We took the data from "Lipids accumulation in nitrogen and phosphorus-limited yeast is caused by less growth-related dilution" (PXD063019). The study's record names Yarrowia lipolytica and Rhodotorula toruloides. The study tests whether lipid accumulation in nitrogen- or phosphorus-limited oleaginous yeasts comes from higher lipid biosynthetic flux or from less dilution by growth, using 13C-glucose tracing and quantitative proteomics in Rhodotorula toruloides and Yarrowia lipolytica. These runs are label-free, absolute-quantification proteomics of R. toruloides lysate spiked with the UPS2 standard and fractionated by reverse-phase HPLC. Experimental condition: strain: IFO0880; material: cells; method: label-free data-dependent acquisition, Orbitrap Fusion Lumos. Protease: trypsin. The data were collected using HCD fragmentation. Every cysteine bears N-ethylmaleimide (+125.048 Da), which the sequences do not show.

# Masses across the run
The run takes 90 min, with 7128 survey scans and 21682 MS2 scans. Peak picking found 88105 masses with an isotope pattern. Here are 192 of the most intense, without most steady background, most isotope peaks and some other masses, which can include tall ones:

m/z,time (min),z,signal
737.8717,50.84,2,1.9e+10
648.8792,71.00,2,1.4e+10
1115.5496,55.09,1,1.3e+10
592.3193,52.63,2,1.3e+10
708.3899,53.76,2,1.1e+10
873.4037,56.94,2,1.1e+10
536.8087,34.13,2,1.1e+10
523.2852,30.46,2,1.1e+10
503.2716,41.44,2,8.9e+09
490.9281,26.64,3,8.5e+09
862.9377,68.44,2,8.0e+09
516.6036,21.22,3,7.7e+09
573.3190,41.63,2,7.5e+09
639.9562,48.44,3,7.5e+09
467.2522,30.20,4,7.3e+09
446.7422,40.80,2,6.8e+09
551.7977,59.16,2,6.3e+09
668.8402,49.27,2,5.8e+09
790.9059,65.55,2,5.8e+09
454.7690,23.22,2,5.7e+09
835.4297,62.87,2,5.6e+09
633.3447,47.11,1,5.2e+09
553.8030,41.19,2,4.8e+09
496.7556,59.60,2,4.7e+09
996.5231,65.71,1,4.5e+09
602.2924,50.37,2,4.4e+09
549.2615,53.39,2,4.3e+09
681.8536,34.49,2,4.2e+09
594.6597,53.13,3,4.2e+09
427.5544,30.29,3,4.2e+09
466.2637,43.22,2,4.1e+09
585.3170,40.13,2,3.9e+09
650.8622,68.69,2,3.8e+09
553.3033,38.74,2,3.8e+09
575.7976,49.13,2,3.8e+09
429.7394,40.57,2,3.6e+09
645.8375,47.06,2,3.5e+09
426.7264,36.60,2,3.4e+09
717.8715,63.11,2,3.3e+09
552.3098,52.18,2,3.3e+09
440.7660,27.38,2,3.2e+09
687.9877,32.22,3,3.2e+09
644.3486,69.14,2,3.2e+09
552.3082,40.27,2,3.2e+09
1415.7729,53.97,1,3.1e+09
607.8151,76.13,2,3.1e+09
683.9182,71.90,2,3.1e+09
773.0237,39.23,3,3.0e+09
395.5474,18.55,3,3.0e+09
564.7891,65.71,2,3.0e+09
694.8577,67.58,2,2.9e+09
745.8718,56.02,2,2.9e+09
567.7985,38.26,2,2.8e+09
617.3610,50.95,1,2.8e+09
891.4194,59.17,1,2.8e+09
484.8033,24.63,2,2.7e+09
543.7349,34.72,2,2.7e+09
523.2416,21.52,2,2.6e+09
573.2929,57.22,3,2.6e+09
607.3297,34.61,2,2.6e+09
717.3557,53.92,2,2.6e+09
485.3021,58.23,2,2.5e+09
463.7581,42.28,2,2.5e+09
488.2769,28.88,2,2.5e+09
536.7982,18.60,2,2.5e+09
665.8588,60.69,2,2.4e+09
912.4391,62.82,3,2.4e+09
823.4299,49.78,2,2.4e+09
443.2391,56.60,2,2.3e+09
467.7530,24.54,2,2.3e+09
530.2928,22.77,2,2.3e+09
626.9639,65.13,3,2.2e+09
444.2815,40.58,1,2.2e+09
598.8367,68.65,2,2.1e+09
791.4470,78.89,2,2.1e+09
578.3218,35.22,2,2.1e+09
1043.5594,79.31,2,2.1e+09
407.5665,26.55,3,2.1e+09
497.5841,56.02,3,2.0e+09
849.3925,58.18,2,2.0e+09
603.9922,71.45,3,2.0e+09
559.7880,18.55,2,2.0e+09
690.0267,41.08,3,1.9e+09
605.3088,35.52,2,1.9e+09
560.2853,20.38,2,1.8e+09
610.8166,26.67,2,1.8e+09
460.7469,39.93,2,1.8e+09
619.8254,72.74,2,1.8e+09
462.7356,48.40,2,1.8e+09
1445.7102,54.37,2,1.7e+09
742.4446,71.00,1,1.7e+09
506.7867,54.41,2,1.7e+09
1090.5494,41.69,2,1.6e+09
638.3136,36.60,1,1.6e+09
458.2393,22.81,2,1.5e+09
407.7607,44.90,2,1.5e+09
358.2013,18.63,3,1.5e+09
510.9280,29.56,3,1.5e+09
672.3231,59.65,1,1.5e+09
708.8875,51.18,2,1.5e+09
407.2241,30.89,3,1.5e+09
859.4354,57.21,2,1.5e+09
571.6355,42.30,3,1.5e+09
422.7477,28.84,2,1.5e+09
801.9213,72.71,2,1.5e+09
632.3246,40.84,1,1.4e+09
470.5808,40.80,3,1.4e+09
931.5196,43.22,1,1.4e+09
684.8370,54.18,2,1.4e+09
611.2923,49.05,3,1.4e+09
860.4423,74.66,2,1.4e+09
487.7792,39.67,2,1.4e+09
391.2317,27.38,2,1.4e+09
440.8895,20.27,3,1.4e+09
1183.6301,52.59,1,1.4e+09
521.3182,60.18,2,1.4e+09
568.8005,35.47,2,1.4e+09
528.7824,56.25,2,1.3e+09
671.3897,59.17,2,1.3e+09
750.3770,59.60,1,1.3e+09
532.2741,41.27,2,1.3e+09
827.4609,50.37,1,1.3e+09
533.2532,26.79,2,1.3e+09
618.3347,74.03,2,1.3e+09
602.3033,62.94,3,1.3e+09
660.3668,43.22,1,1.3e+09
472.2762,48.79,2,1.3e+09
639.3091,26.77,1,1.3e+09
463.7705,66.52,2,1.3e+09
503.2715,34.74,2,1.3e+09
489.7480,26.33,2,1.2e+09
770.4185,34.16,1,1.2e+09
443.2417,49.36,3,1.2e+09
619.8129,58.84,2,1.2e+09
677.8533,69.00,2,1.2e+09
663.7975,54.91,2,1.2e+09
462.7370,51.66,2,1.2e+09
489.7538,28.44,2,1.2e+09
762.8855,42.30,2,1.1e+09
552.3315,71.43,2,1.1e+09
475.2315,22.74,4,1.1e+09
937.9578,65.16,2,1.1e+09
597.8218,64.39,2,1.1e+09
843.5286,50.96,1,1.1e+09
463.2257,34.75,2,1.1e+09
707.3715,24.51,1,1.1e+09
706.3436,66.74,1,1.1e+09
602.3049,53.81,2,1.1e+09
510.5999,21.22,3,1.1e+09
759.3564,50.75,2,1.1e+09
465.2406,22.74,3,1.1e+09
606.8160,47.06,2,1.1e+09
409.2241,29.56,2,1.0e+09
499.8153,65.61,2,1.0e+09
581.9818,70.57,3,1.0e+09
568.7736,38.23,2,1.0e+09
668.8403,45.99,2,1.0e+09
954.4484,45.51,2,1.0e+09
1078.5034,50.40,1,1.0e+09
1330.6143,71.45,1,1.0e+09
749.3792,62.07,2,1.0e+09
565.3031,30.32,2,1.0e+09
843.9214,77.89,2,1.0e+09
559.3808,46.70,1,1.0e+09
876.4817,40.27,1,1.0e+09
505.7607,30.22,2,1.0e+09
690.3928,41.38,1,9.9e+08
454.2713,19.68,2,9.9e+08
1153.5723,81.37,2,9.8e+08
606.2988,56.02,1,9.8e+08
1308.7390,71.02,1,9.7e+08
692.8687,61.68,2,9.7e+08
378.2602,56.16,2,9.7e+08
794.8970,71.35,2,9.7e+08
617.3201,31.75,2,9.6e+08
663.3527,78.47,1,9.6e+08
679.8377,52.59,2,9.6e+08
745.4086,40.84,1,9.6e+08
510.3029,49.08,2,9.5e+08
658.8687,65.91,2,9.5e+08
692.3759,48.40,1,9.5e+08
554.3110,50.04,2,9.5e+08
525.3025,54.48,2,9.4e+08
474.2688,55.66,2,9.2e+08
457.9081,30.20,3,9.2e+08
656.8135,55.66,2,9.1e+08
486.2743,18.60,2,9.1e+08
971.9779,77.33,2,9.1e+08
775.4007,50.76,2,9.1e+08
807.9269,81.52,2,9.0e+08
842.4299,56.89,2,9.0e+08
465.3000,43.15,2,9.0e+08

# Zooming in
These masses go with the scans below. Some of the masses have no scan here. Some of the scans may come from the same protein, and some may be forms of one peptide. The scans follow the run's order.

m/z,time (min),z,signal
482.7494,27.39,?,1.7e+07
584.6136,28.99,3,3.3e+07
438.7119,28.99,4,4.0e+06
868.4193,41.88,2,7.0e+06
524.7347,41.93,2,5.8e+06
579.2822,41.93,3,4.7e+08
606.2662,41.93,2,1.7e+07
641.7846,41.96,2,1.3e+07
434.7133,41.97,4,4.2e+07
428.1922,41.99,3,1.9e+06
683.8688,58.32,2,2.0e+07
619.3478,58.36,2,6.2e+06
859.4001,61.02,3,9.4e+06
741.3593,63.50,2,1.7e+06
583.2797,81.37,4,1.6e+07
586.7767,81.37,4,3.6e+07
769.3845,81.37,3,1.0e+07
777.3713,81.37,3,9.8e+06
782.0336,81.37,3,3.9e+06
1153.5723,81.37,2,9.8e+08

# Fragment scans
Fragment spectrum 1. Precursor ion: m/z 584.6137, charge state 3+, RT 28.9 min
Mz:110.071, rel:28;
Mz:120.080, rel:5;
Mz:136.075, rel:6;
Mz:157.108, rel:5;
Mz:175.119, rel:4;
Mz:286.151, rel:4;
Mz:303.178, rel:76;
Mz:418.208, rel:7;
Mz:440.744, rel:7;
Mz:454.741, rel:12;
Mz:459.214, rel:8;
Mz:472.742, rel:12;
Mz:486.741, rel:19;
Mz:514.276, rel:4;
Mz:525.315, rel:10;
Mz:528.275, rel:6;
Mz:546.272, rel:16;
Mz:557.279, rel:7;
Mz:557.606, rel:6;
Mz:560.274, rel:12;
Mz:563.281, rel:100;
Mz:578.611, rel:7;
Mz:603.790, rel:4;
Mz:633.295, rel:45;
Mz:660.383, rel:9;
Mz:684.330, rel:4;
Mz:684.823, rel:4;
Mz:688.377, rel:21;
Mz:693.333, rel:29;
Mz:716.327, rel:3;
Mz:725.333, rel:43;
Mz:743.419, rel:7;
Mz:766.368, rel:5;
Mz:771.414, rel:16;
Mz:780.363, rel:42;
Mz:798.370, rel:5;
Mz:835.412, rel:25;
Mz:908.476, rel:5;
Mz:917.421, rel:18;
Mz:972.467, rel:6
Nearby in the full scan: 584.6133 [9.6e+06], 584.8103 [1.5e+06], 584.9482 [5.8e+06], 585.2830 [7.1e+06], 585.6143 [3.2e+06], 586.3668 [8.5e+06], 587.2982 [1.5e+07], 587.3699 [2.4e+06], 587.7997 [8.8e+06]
Proposed peptides:
1. RPLSAYM[Oxidation]HFSQDQR: 99%
Peaks accounted for: 563.28: parent-CH4SO+++; 303.18: y2; 633.30: y5; 725.33: b12++; 780.36: y6; 110.07: Imm-H; 835.41: b7; 688.38: b6; 486.74: b8++; 917.42: y7; 771.41: b7-CH4SO; 560.27: b9++; 525.32: b5; 660.38: a6; 459.21: y7++; 418.21: y3; 578.61: parent-H2O+++; 136.08: Imm-Y; 972.47: b8; 798.37: y13++; 908.48: b8-CH4SO; 157.11: y1-H2O; 120.08: Imm-F; 766.37: y13-CH4SO++; 175.12: y1; 603.79: b10++; 286.15: y2-NH3; 716.33: b12-H2O++

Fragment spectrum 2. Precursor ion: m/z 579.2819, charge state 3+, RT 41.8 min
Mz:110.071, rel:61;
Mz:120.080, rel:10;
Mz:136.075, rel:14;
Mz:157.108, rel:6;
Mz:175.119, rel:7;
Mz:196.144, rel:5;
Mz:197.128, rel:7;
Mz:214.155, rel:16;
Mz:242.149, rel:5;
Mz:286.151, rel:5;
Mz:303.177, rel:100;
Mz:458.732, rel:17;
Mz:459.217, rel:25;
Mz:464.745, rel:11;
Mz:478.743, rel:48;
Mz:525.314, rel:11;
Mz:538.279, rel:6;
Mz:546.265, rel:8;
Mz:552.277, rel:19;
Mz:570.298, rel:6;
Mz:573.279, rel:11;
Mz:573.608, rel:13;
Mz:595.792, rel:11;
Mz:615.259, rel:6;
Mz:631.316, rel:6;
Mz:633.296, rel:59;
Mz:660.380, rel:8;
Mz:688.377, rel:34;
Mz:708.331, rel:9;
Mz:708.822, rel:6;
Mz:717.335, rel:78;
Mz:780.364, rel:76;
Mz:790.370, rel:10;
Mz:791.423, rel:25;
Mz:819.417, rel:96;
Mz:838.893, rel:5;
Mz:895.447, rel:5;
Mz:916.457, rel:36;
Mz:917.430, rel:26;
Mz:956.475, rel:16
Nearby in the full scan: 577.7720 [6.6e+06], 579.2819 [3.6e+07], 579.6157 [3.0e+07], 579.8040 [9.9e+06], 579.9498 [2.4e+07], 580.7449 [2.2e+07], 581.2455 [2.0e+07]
Compared with scan 1, the neutral mass is about 16.00 Da lighter. The peaks in common include scan 1's b5, b6, y1, y2, y5, y6, y7 and y7++. Moved by the same mass, divided by the ion's charge: that scan's b7 to 819.42, b8 to 956.48, b8++ to 478.74, b9++ to 552.28, b10++ to 595.79.
Proposed peptides:
1. RPLSAYMHFSQDQR: 99%
Peaks accounted for: 303.18: y2; 819.42: b7; 717.34: b12++; 780.36: y6; 110.07: Imm-H; 633.30: y5; 478.74: b8++; 688.38: b6; 917.43: y7; 459.22: y7++; 791.42: a7; 552.28: b9++; 956.48: b8; 136.08: Imm-Y; 573.61: parent-NH3+++; 573.28: parent-H2O+++; 595.79: b10++; 525.31: b5; 120.08: Imm-F; 790.37: y13++; 708.33: b12-H2O++; 546.27: y4; 660.38: a6; 175.12: y1; 708.82: b12-NH3++; 157.11: y1-H2O; 286.15: y2-NH3

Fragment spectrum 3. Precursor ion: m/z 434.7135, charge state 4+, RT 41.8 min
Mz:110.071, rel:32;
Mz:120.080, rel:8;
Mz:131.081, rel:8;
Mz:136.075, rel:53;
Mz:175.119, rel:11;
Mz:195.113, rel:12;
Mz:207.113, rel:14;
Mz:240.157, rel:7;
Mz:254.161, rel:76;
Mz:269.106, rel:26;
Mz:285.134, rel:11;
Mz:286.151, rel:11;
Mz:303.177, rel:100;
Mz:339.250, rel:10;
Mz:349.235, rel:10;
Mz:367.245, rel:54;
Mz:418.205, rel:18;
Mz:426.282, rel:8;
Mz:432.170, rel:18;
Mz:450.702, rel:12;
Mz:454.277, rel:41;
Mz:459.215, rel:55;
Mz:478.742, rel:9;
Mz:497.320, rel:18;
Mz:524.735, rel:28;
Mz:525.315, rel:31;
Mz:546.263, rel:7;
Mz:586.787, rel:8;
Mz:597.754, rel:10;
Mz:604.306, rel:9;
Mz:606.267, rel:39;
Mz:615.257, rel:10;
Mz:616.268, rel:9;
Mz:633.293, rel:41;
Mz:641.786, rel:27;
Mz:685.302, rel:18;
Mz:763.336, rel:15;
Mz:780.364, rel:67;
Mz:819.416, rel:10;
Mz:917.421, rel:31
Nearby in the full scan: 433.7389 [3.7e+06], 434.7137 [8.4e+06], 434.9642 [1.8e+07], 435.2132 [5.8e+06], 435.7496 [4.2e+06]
The same neutral mass as scan 2, at another charge and at about the same time. Recurring here: that scan's b8++, y1, y2, y4, y5, y6, y7 and y7++.
Proposed peptides:
1. RPLSAYMHFSQDQR: 99%
Peaks accounted for: 303.18: y2; 254.16: b2; 780.36: y6; 459.22: y7++; 367.25: b3; 136.08: Imm-Y; 454.28: b4; 633.29: y5; 606.27: y9++; 110.07: Imm-H; 525.32: b5; 917.42: y7; 524.74: y8++; 641.79: y10++; 269.11: int. MH; 432.17: int. YMH; 418.21: y3; 685.30: y11++; 497.32: a5; 763.34: y6-NH3; 450.70: y7-NH3++; 286.15: y2-NH3; 285.13: int. HF; 175.12: y1; 349.24: b3-H2O; 819.42: b7; 339.25: a3; 597.75: y9-NH3++; 616.27: y5-NH3; 478.74: b8++; 586.79: b10-H2O++; 120.08: Imm-F; 426.28: a4; 546.26: y4

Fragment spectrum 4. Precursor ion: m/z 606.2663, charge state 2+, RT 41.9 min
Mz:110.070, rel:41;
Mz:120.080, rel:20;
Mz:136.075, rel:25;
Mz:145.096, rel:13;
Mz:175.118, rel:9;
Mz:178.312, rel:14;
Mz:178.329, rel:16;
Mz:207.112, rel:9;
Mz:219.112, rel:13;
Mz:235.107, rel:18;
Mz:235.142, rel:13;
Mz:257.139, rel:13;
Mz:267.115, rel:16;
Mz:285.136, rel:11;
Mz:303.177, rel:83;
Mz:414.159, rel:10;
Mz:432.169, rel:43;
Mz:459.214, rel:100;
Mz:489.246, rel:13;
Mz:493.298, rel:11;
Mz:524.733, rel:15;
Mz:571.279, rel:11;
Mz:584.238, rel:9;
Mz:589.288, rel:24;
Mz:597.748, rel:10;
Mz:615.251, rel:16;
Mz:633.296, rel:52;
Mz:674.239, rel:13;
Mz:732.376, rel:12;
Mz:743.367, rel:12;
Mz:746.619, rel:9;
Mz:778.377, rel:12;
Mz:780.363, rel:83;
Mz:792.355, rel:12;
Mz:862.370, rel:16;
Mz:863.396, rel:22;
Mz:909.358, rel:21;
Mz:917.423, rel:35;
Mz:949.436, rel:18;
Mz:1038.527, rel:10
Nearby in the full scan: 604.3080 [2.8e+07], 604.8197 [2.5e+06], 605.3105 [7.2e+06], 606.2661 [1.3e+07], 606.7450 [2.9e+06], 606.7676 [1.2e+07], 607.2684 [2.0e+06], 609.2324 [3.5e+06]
Relative to scan 2, this peptide measures about 524.31 Da lighter. The two peak together, so the shorter may have broken off the longer in the ion source. Shared peaks include that scan's y1, y2, y5, y6, y7 and y7++. Moved by the same mass: that scan's b8 to 432.17 (b3 here).
Proposed peptides:
1. YMHFSQDQR: 99%
Peaks accounted for: 459.21: y7++; 780.36: y6; 303.18: y2; 633.30: y5; 432.17: b3; 110.07: Imm-H; 917.42: y7; 136.08: Imm-Y; 909.36: b7; 120.08: Imm-F; 235.11: int. FS; 267.12: a2; 524.73: y8++; 257.14: int. HF-CO; 285.14: int. HF; 597.75: parent-NH3++; 414.16: b3-H2O; 175.12: y1; 207.11: int. FS-CO

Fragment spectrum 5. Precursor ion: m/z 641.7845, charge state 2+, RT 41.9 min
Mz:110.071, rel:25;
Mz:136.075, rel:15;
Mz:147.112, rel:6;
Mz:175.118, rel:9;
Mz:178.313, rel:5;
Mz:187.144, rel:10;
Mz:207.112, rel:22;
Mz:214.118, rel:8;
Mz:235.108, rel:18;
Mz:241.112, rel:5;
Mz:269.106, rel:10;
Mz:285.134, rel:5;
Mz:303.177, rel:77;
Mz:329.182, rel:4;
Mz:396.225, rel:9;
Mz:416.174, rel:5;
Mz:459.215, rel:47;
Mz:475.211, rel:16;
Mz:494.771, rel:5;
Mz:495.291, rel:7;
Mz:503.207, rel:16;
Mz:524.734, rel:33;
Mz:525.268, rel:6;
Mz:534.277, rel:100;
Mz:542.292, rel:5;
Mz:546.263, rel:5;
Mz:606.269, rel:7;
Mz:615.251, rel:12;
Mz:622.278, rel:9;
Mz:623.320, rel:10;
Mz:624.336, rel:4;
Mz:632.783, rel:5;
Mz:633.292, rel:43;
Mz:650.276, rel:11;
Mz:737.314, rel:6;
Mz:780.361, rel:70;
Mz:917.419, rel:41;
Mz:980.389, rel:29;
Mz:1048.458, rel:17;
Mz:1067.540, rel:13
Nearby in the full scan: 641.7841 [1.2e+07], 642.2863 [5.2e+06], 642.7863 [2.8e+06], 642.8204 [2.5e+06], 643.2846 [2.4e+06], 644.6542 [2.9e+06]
Against scan 4, this peptide measures about 71.04 Da heavier. The two peak together, so the shorter may have broken off the longer in the ion source. The peaks in common include that scan's y1, y2, y5, y6, y7, y7++ and y8++. Moved by the same mass: scan 4's b3 to 503.21 (b4 here), b7 to 980.39 (b8 here).
Proposed peptides:
1. AYMHFSQDQR: 99%
Peaks accounted for: 303.18: y2; 780.36: y6; 459.22: y7++; 633.29: y5; 917.42: y7; 524.73: y8++; 980.39: b8; 110.07: Imm-H; 207.11: a2; 235.11: b2; 1048.46: y8; 503.21: b4; 475.21: a4; 136.08: Imm-Y; 650.28: b5; 269.11: int. MH; 175.12: y1; 622.28: a5; 606.27: y9++; 737.31: b6; 546.26: y4; 285.13: int. HF; 416.17: int. MHF; 241.11: int. MH-CO; 632.78: parent-H2O++

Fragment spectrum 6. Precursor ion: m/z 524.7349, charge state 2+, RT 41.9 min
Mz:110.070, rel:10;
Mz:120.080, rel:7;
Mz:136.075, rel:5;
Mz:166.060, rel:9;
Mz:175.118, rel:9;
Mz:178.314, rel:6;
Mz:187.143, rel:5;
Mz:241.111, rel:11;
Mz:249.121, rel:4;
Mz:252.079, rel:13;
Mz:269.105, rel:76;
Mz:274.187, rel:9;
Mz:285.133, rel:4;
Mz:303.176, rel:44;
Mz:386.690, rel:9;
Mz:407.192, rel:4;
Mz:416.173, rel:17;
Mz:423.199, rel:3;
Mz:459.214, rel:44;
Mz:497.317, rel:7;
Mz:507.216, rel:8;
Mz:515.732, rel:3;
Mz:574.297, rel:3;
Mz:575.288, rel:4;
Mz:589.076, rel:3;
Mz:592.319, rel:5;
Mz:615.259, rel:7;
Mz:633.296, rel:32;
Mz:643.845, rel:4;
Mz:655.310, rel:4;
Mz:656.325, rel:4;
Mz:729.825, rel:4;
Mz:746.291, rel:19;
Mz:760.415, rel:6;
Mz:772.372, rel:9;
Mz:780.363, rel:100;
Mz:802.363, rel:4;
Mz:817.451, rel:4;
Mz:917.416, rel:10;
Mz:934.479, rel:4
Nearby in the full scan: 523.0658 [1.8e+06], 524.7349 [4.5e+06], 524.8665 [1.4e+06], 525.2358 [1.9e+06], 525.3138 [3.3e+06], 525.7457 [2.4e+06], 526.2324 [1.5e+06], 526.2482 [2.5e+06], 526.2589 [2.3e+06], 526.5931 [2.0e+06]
Against scan 4, this peptide measures about 163.06 Da lighter. The two peak together, so the shorter may have broken off the longer in the ion source. The peaks in common include scan 4's y1, y2, y5, y6, y7 and y7++. Shifted by that mass: that scan's b3 to 269.11 (b2 here), b7 to 746.29 (b6 here).
Proposed peptides:
1. MHFSQDQR: 98%
Peaks accounted for: 780.36: y6; 269.11: b2; 303.18: y2; 459.21: y7++; 633.30: y5; 746.29: b6; 416.17: b3; 241.11: a2; 110.07: Imm-H; 917.42: y7; 175.12: y1; 120.08: Imm-F; 285.13: int. HF; 515.73: parent-H2O++

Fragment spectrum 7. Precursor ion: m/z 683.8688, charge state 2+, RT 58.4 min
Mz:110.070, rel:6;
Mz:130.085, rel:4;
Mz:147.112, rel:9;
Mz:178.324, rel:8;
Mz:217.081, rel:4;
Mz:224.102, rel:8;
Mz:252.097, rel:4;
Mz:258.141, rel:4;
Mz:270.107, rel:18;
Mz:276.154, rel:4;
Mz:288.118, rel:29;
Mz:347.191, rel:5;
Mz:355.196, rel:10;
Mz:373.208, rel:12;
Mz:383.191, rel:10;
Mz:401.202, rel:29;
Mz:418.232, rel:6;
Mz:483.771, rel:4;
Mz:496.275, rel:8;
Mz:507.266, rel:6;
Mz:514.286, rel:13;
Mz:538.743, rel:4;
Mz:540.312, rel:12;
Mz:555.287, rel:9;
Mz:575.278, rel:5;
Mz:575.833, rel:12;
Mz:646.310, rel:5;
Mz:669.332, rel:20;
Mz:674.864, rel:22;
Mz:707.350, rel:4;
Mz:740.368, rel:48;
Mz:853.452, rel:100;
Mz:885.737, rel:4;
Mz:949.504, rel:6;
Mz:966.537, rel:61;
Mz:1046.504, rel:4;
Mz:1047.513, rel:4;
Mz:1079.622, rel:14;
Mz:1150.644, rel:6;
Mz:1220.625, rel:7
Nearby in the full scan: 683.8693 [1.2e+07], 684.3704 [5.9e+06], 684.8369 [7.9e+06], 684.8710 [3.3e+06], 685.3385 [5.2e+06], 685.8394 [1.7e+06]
Proposed peptides:
1. ESALILANHAAEK: 99%
Peaks accounted for: 853.45: y8; 966.54: y9; 740.37: y7; 401.20: b4; 288.12: b3; 674.86: parent-H2O++; 669.33: y6; 270.11: b3-H2O; 1079.62: y10; 514.29: b5; 373.21: a4; 575.83: y11++; 540.31: y10++; 383.19: b4-H2O; 147.11: y1; 555.29: y5; 496.28: b5-H2O; 1220.63: b12; 1150.64: y11; 949.50: b9; 418.23: y4; 110.07: Imm-H; 347.19: y3; 217.08: b2; 483.77: y9++; 130.09: y1-NH3; 258.14: y2-H2O; 276.15: y2

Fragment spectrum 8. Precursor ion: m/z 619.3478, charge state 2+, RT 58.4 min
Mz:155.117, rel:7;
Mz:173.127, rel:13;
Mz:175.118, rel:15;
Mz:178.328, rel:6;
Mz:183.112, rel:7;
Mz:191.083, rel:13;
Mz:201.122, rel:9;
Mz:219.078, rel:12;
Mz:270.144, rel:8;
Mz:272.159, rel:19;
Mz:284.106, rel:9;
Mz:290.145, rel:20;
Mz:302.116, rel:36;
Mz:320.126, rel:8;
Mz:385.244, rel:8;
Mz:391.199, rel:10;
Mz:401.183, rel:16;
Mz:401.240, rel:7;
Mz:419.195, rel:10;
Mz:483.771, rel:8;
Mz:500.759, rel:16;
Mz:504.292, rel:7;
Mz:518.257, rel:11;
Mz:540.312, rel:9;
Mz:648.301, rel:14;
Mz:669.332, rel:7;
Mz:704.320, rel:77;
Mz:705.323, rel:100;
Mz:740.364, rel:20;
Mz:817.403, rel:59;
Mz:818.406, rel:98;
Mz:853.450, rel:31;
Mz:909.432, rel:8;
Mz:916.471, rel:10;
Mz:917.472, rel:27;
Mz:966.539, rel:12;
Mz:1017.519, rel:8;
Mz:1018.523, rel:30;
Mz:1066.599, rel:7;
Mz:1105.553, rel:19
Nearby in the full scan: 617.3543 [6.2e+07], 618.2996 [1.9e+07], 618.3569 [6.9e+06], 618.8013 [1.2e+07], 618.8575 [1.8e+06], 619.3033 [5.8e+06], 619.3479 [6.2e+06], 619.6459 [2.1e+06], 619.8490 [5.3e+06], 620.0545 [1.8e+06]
Against scan 7, the neutral mass is about 129.04 Da lighter. Shared peaks include that scan's y6, y7, y8, y9, y9++ and y10++. Moved by the same mass: scan 7's b4 to 272.16 (b3 here), b5 to 385.24 (b4 here).
Proposed peptides:
1. SALILANHAAEK: 85%
2. other: 15%
Peaks accounted for: 853.45: y8; 740.36: y7; 272.16: b3; 966.54: y9; 540.31: y10++; 483.77: y9++; 385.24: b4; 669.33: y6

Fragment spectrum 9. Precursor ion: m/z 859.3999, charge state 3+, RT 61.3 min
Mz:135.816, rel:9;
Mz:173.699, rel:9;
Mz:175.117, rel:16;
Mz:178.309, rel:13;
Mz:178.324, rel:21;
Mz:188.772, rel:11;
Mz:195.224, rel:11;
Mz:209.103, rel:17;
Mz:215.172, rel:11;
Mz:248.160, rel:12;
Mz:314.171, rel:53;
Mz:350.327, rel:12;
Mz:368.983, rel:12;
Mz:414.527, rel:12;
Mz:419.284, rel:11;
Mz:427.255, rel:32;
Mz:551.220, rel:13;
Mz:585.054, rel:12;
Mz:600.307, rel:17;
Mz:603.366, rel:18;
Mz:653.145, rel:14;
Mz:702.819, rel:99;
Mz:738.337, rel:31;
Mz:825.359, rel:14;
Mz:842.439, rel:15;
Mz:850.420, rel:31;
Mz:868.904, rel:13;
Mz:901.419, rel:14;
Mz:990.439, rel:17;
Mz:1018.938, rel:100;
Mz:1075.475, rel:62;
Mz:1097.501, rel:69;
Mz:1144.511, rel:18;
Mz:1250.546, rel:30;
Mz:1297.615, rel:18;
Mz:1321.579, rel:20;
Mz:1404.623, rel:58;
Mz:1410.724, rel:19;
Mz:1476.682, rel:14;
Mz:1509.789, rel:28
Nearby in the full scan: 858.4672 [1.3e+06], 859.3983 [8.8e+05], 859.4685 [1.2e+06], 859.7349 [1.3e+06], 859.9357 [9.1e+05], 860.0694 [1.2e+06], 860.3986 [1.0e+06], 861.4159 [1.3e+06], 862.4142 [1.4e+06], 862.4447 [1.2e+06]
Proposed peptides:
1. VDVLIGNESEAQAYADSHEWNTK: 90%
Peaks accounted for: 1018.94: y18++; 1075.48: y19++; 314.17: b3; 427.26: b4; 1250.55: y10; 1321.58: y11; 901.42: y7; 825.36: y14++; 248.16: y2

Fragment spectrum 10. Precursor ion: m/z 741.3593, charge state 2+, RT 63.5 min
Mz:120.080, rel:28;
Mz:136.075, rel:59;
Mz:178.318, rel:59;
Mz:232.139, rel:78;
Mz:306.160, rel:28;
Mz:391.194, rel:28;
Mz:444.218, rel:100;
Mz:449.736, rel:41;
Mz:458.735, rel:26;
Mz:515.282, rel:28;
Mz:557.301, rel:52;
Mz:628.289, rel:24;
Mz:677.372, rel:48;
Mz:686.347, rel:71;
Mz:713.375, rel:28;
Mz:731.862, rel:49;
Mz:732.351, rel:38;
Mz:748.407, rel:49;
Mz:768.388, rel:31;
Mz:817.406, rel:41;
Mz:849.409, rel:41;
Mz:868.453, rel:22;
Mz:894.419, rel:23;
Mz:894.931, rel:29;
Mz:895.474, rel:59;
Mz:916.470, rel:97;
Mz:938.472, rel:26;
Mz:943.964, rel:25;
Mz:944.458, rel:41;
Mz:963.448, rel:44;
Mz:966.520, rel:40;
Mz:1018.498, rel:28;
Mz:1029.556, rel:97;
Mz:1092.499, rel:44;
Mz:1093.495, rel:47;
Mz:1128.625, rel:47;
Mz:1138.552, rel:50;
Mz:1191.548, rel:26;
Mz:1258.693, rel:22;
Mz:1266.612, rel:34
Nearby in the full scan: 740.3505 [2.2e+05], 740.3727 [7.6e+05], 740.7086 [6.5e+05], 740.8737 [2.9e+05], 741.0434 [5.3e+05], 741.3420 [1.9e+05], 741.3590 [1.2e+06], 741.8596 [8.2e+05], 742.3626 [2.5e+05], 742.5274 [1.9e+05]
Proposed peptides:
1. TNGAGDAFAGGFLGAR: 90%
Peaks accounted for: 895.47: y9; 1138.55: y12; 748.41: y8; 677.37: y7; 966.52: y10; 732.35: parent-H2O++; 1266.61: y14; 120.08: Imm-F

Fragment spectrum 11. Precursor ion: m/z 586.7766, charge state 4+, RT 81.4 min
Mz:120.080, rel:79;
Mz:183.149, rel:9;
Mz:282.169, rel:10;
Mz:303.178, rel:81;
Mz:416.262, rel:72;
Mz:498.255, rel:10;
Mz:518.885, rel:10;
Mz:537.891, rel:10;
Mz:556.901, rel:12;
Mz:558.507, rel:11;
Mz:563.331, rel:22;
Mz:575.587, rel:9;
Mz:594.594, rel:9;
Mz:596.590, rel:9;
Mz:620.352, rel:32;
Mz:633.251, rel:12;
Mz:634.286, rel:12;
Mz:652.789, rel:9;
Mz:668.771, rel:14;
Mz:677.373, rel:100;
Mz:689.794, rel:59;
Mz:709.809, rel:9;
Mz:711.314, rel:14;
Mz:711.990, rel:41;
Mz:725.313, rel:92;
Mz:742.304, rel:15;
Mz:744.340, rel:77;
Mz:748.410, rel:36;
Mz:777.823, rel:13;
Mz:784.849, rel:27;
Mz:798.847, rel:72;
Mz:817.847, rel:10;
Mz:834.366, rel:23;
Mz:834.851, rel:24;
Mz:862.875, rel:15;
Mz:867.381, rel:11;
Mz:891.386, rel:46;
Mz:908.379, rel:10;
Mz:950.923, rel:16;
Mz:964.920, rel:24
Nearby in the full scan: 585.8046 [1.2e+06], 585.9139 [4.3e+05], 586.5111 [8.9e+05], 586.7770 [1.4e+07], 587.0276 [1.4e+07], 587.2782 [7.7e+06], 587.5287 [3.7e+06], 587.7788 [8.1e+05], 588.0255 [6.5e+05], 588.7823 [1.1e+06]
Proposed peptides:
1. LPSEAIVDTNGAGDAFAGGFLGAR, carrying a calcium ion in place of two protons (+37.947 Da) at an undetermined site: 40%
2. other: 60%
Peaks accounted for: 677.37: y7; 303.18: y3; 120.08: Imm-F; 416.26: y4; 748.41: y8; 620.35: y6; 563.33: y5; 950.92: y20-NH3++; 558.51: y23++++; 867.38: y18++; 282.17: y5++; 817.85: y17++; 498.26: b5; 709.81: y15++; 652.79: y14++; 183.15: a2

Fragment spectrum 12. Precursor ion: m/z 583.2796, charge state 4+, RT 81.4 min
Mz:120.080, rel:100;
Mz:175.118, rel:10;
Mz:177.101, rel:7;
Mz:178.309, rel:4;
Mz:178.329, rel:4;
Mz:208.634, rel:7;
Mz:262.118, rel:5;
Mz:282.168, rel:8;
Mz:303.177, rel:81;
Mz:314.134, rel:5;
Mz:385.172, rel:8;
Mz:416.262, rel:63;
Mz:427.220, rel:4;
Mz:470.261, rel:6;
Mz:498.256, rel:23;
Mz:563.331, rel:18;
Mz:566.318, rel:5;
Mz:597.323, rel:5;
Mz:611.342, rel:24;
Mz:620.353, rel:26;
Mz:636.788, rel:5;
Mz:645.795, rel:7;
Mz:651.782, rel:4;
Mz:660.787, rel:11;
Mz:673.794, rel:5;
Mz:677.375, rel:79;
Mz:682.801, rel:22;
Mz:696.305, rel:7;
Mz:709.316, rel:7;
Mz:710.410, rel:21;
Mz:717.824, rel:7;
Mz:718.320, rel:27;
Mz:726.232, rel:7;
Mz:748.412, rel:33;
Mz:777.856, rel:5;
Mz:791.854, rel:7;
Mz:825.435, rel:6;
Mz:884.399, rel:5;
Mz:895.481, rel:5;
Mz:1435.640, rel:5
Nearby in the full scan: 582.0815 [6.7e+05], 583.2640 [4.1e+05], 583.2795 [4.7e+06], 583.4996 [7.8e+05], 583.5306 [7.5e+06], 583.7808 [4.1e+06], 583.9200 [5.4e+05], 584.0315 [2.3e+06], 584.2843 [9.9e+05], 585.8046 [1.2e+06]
Proposed peptides: unassigned

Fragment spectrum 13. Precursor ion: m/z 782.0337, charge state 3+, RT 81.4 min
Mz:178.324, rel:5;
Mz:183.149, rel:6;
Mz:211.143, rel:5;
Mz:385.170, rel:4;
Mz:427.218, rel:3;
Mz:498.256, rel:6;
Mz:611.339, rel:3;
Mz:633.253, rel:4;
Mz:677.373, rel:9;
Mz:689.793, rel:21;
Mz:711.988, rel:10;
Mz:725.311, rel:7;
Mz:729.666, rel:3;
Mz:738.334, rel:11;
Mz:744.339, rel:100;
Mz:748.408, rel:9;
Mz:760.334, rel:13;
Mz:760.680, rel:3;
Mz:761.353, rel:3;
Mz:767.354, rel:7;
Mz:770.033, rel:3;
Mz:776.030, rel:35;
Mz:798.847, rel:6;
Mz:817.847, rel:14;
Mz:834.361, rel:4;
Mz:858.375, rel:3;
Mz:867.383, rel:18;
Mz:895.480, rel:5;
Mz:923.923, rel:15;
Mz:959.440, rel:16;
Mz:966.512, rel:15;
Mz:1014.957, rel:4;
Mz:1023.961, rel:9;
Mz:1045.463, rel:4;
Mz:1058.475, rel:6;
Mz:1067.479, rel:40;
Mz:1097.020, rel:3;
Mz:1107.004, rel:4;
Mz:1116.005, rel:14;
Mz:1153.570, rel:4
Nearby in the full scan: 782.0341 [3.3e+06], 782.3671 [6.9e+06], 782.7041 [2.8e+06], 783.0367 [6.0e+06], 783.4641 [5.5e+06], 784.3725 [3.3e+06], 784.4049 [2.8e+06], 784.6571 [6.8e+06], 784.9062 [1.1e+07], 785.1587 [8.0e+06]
Proposed peptides:
1. LPSEAIVDTNGAGDAFAGGFLGAR, carrying a calcium ion in place of two protons (+37.947 Da) at an undetermined site: 40%
2. other: 60%
Peaks accounted for: 744.34: y23+++; 1067.48: y22++; 776.03: parent-H2O+++; 867.38: y18++; 959.44: y20++; 923.92: y19++; 966.51: y10; 817.85: y17++; 1116.01: y23++; 711.99: y22+++; 1023.96: y21++; 677.37: y7; 748.41: y8; 183.15: a2; 498.26: b5; 1058.48: y22-H2O++; 895.48: y9; 211.14: b2; 1014.96: y21-H2O++; 1107.00: y23-H2O++; 385.17: int. PSEA; 611.34: b6; 427.22: b4; 858.38: y18-H2O++

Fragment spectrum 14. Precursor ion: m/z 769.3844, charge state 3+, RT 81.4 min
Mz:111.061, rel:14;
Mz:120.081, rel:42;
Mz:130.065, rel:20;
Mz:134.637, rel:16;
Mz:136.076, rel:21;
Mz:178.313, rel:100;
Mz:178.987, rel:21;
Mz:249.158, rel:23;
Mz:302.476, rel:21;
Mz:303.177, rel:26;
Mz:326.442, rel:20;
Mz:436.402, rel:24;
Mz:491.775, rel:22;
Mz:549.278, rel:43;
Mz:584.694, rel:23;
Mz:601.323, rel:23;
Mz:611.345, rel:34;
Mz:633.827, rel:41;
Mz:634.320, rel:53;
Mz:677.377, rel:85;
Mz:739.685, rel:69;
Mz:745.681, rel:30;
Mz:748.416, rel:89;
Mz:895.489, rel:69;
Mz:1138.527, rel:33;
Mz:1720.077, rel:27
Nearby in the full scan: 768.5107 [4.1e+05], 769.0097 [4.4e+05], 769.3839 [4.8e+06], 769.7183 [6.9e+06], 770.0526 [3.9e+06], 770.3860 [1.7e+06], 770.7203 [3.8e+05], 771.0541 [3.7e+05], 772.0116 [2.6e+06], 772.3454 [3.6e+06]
Relative to scan 10, this peptide measures about 824.43 Da heavier. Recurring here: scan 10's y7, y8 and y9.
Proposed peptides:
1. LPSEAIVDTNGAGDAFAGGFLGAR: 90%
Peaks accounted for: 748.42: y8; 677.38: y7; 895.49: y9; 120.08: Imm-F; 633.83: y14++; 611.35: b6; 303.18: y3

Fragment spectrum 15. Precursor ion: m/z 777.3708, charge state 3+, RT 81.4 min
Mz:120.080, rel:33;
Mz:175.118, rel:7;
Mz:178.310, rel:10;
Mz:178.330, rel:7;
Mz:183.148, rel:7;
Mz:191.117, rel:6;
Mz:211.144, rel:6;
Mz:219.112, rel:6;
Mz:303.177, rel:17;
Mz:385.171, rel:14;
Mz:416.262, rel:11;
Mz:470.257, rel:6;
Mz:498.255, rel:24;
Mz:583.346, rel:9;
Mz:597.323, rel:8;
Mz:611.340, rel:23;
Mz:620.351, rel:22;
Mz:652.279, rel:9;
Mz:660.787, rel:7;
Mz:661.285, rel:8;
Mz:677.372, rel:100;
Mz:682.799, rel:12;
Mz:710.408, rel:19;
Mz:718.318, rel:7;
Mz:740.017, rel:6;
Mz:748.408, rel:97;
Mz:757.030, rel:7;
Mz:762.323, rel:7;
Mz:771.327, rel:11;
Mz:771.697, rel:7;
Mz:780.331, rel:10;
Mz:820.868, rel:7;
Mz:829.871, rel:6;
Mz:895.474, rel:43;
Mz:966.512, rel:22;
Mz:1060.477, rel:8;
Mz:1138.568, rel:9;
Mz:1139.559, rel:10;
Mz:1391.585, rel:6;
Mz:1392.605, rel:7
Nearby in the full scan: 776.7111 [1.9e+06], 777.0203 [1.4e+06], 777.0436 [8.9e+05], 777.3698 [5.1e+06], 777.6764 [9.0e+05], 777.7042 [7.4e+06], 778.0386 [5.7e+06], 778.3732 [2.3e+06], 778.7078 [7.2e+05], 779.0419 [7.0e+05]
Compared with scan 14, this peptide measures about 23.96 Da heavier. Recurring here: that scan's b6, y3, y7, y8 and y9.
Proposed peptides:
1. LPSEAIVDTNGAGDAFAGGFLGAR plus an aluminium ion in place of three protons (+23.958 Da), site not determined: 90%
Peaks accounted for: 677.37: y7; 748.41: y8; 895.47: y9; 120.08: Imm-F; 498.26: b5; 611.34: b6; 966.51: y10; 620.35: y6; 710.41: b7; 303.18: y3; 385.17: int. PSEA; 416.26: y4; 1138.57: y12; 583.35: a6; 1060.48: y22++; 597.32: int. PSEAIV; 183.15: a2; 771.70: parent-NH3+++; 175.12: y1; 219.11: int. AF; 211.14: b2; 191.12: int. AF-CO; 470.26: a5

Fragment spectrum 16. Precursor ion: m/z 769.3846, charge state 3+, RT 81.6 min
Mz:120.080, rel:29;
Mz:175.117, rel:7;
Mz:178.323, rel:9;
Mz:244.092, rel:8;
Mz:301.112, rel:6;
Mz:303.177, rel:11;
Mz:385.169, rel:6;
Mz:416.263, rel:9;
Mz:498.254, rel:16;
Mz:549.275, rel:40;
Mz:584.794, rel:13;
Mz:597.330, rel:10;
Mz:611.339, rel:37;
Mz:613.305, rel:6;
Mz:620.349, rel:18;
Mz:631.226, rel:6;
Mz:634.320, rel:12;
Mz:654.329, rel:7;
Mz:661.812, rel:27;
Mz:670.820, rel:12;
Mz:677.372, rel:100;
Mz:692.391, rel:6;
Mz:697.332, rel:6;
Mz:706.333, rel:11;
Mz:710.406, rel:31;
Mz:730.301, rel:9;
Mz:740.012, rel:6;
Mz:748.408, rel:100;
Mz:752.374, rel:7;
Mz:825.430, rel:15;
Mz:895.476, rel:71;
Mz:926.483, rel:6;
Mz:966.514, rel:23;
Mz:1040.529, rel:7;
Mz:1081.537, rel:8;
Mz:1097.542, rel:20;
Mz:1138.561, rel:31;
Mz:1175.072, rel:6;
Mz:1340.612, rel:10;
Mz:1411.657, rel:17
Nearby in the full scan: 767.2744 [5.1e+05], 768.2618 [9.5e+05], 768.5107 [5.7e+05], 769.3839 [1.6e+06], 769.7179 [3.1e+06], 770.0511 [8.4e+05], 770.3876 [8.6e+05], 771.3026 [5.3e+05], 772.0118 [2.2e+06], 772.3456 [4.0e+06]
The same precursor as scan 14 and at about the same time. Recurring here: scan 14's b6, y3, y7, y8 and y9.
Proposed peptides:
1. LPSEAIVDTNGAGDAFAGGFLGAR: 80%
2. PLSEAIVDTNGAGDAFAGGFLGAR: 20%
These differ by one swap of neighbours.
Peaks accounted for under the best match: 748.41: y8; 677.37: y7; 895.48: y9; 611.34: b6; 710.41: b7; 1138.56: y12; 120.08: Imm-F; 966.51: y10; 1097.54: b11; 620.35: y6; 1411.66: b15; 498.25: b5; 825.43: b8; 303.18: y3; 416.26: y4; 1081.54: y11; 244.09: int. AGD; 1040.53: b10; 175.12: y1; 301.11: int. GAGD; 385.17: int. PSEA; 926.48: b9; 692.39: b7-H2O

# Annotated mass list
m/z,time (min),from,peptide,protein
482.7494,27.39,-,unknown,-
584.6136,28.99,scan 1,RPLSAYM[Oxidation]HFSQDQR,High mobility group box domain-containing protein (A0A2S9ZZ79)
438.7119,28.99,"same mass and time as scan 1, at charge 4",RPLSAYM[Oxidation]HFSQDQR,High mobility group box domain-containing protein (A0A2S9ZZ79)
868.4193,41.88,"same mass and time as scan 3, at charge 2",RPLSAYMHFSQDQR,High mobility group box domain-containing protein (A0A2S9ZZ79)
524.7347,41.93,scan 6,MHFSQDQR,High mobility group box domain-containing protein (A0A2S9ZZ79)
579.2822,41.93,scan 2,RPLSAYMHFSQDQR,High mobility group box domain-containing protein (A0A2S9ZZ79)
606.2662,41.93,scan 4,YMHFSQDQR,High mobility group box domain-containing protein (A0A2S9ZZ79)
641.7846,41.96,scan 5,AYMHFSQDQR,High mobility group box domain-containing protein (A0A2S9ZZ79)
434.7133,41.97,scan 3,RPLSAYMHFSQDQR,High mobility group box domain-containing protein (A0A2S9ZZ79)
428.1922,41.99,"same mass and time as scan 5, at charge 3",AYMHFSQDQR,High mobility group box domain-containing protein (A0A2S9ZZ79)
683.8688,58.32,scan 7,ESALILANHAAEK,Adenosine kinase (A0A0K3CAI2)
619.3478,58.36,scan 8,SALILANHAAEK,Adenosine kinase (A0A0K3CAI2)
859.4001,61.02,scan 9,VDVLIGNESEAQAYADSHEWNTK,Adenosine kinase (A0A0K3CAI2)
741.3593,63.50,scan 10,TNGAGDAFAGGFLGAR,Adenosine kinase (A0A0K3CAI2)
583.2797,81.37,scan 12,unknown,-
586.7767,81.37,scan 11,"LPSEAIVDTNGAGDAFAGGFLGAR and a calcium ion in place of two protons (+37.947 Da), position not fixed by the fragments (only a guess)","Adenosine kinase (A0A0K3CAI2), if the peptide is right"
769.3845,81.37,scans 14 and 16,LPSEAIVDTNGAGDAFAGGFLGAR,Adenosine kinase (A0A0K3CAI2)
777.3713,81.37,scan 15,LPSEAIVDTNGAGDAFAGGFLGAR with an aluminium ion in place of three protons (+23.958 Da) (unlocalised),Adenosine kinase (A0A0K3CAI2)
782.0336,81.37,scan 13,"LPSEAIVDTNGAGDAFAGGFLGAR plus a calcium ion in place of two protons (+37.947 Da), site not determined (only a guess)","Adenosine kinase (A0A0K3CAI2), if the peptide is right"
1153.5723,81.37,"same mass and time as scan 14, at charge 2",LPSEAIVDTNGAGDAFAGGFLGAR,Adenosine kinase (A0A0K3CAI2)

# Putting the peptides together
- Scans 1, 2, 3, 4, 5 and 6: 4 peptides of High mobility group box domain-containing protein (AAT19DRAFT_10573, A0A2S9ZZ79). These scans cover residues 27-40 of its 135 residues.
- Scans 7, 8, 9, 10, 14 and 15: 5 peptides of Adenosine kinase (FGENESH: predicted gene_1.17, A0A0K3CAI2). These scans cover residues 173-185, 213-235 and 291-314 of its 350 residues. Scans 11, 13 and 16 may belong here too.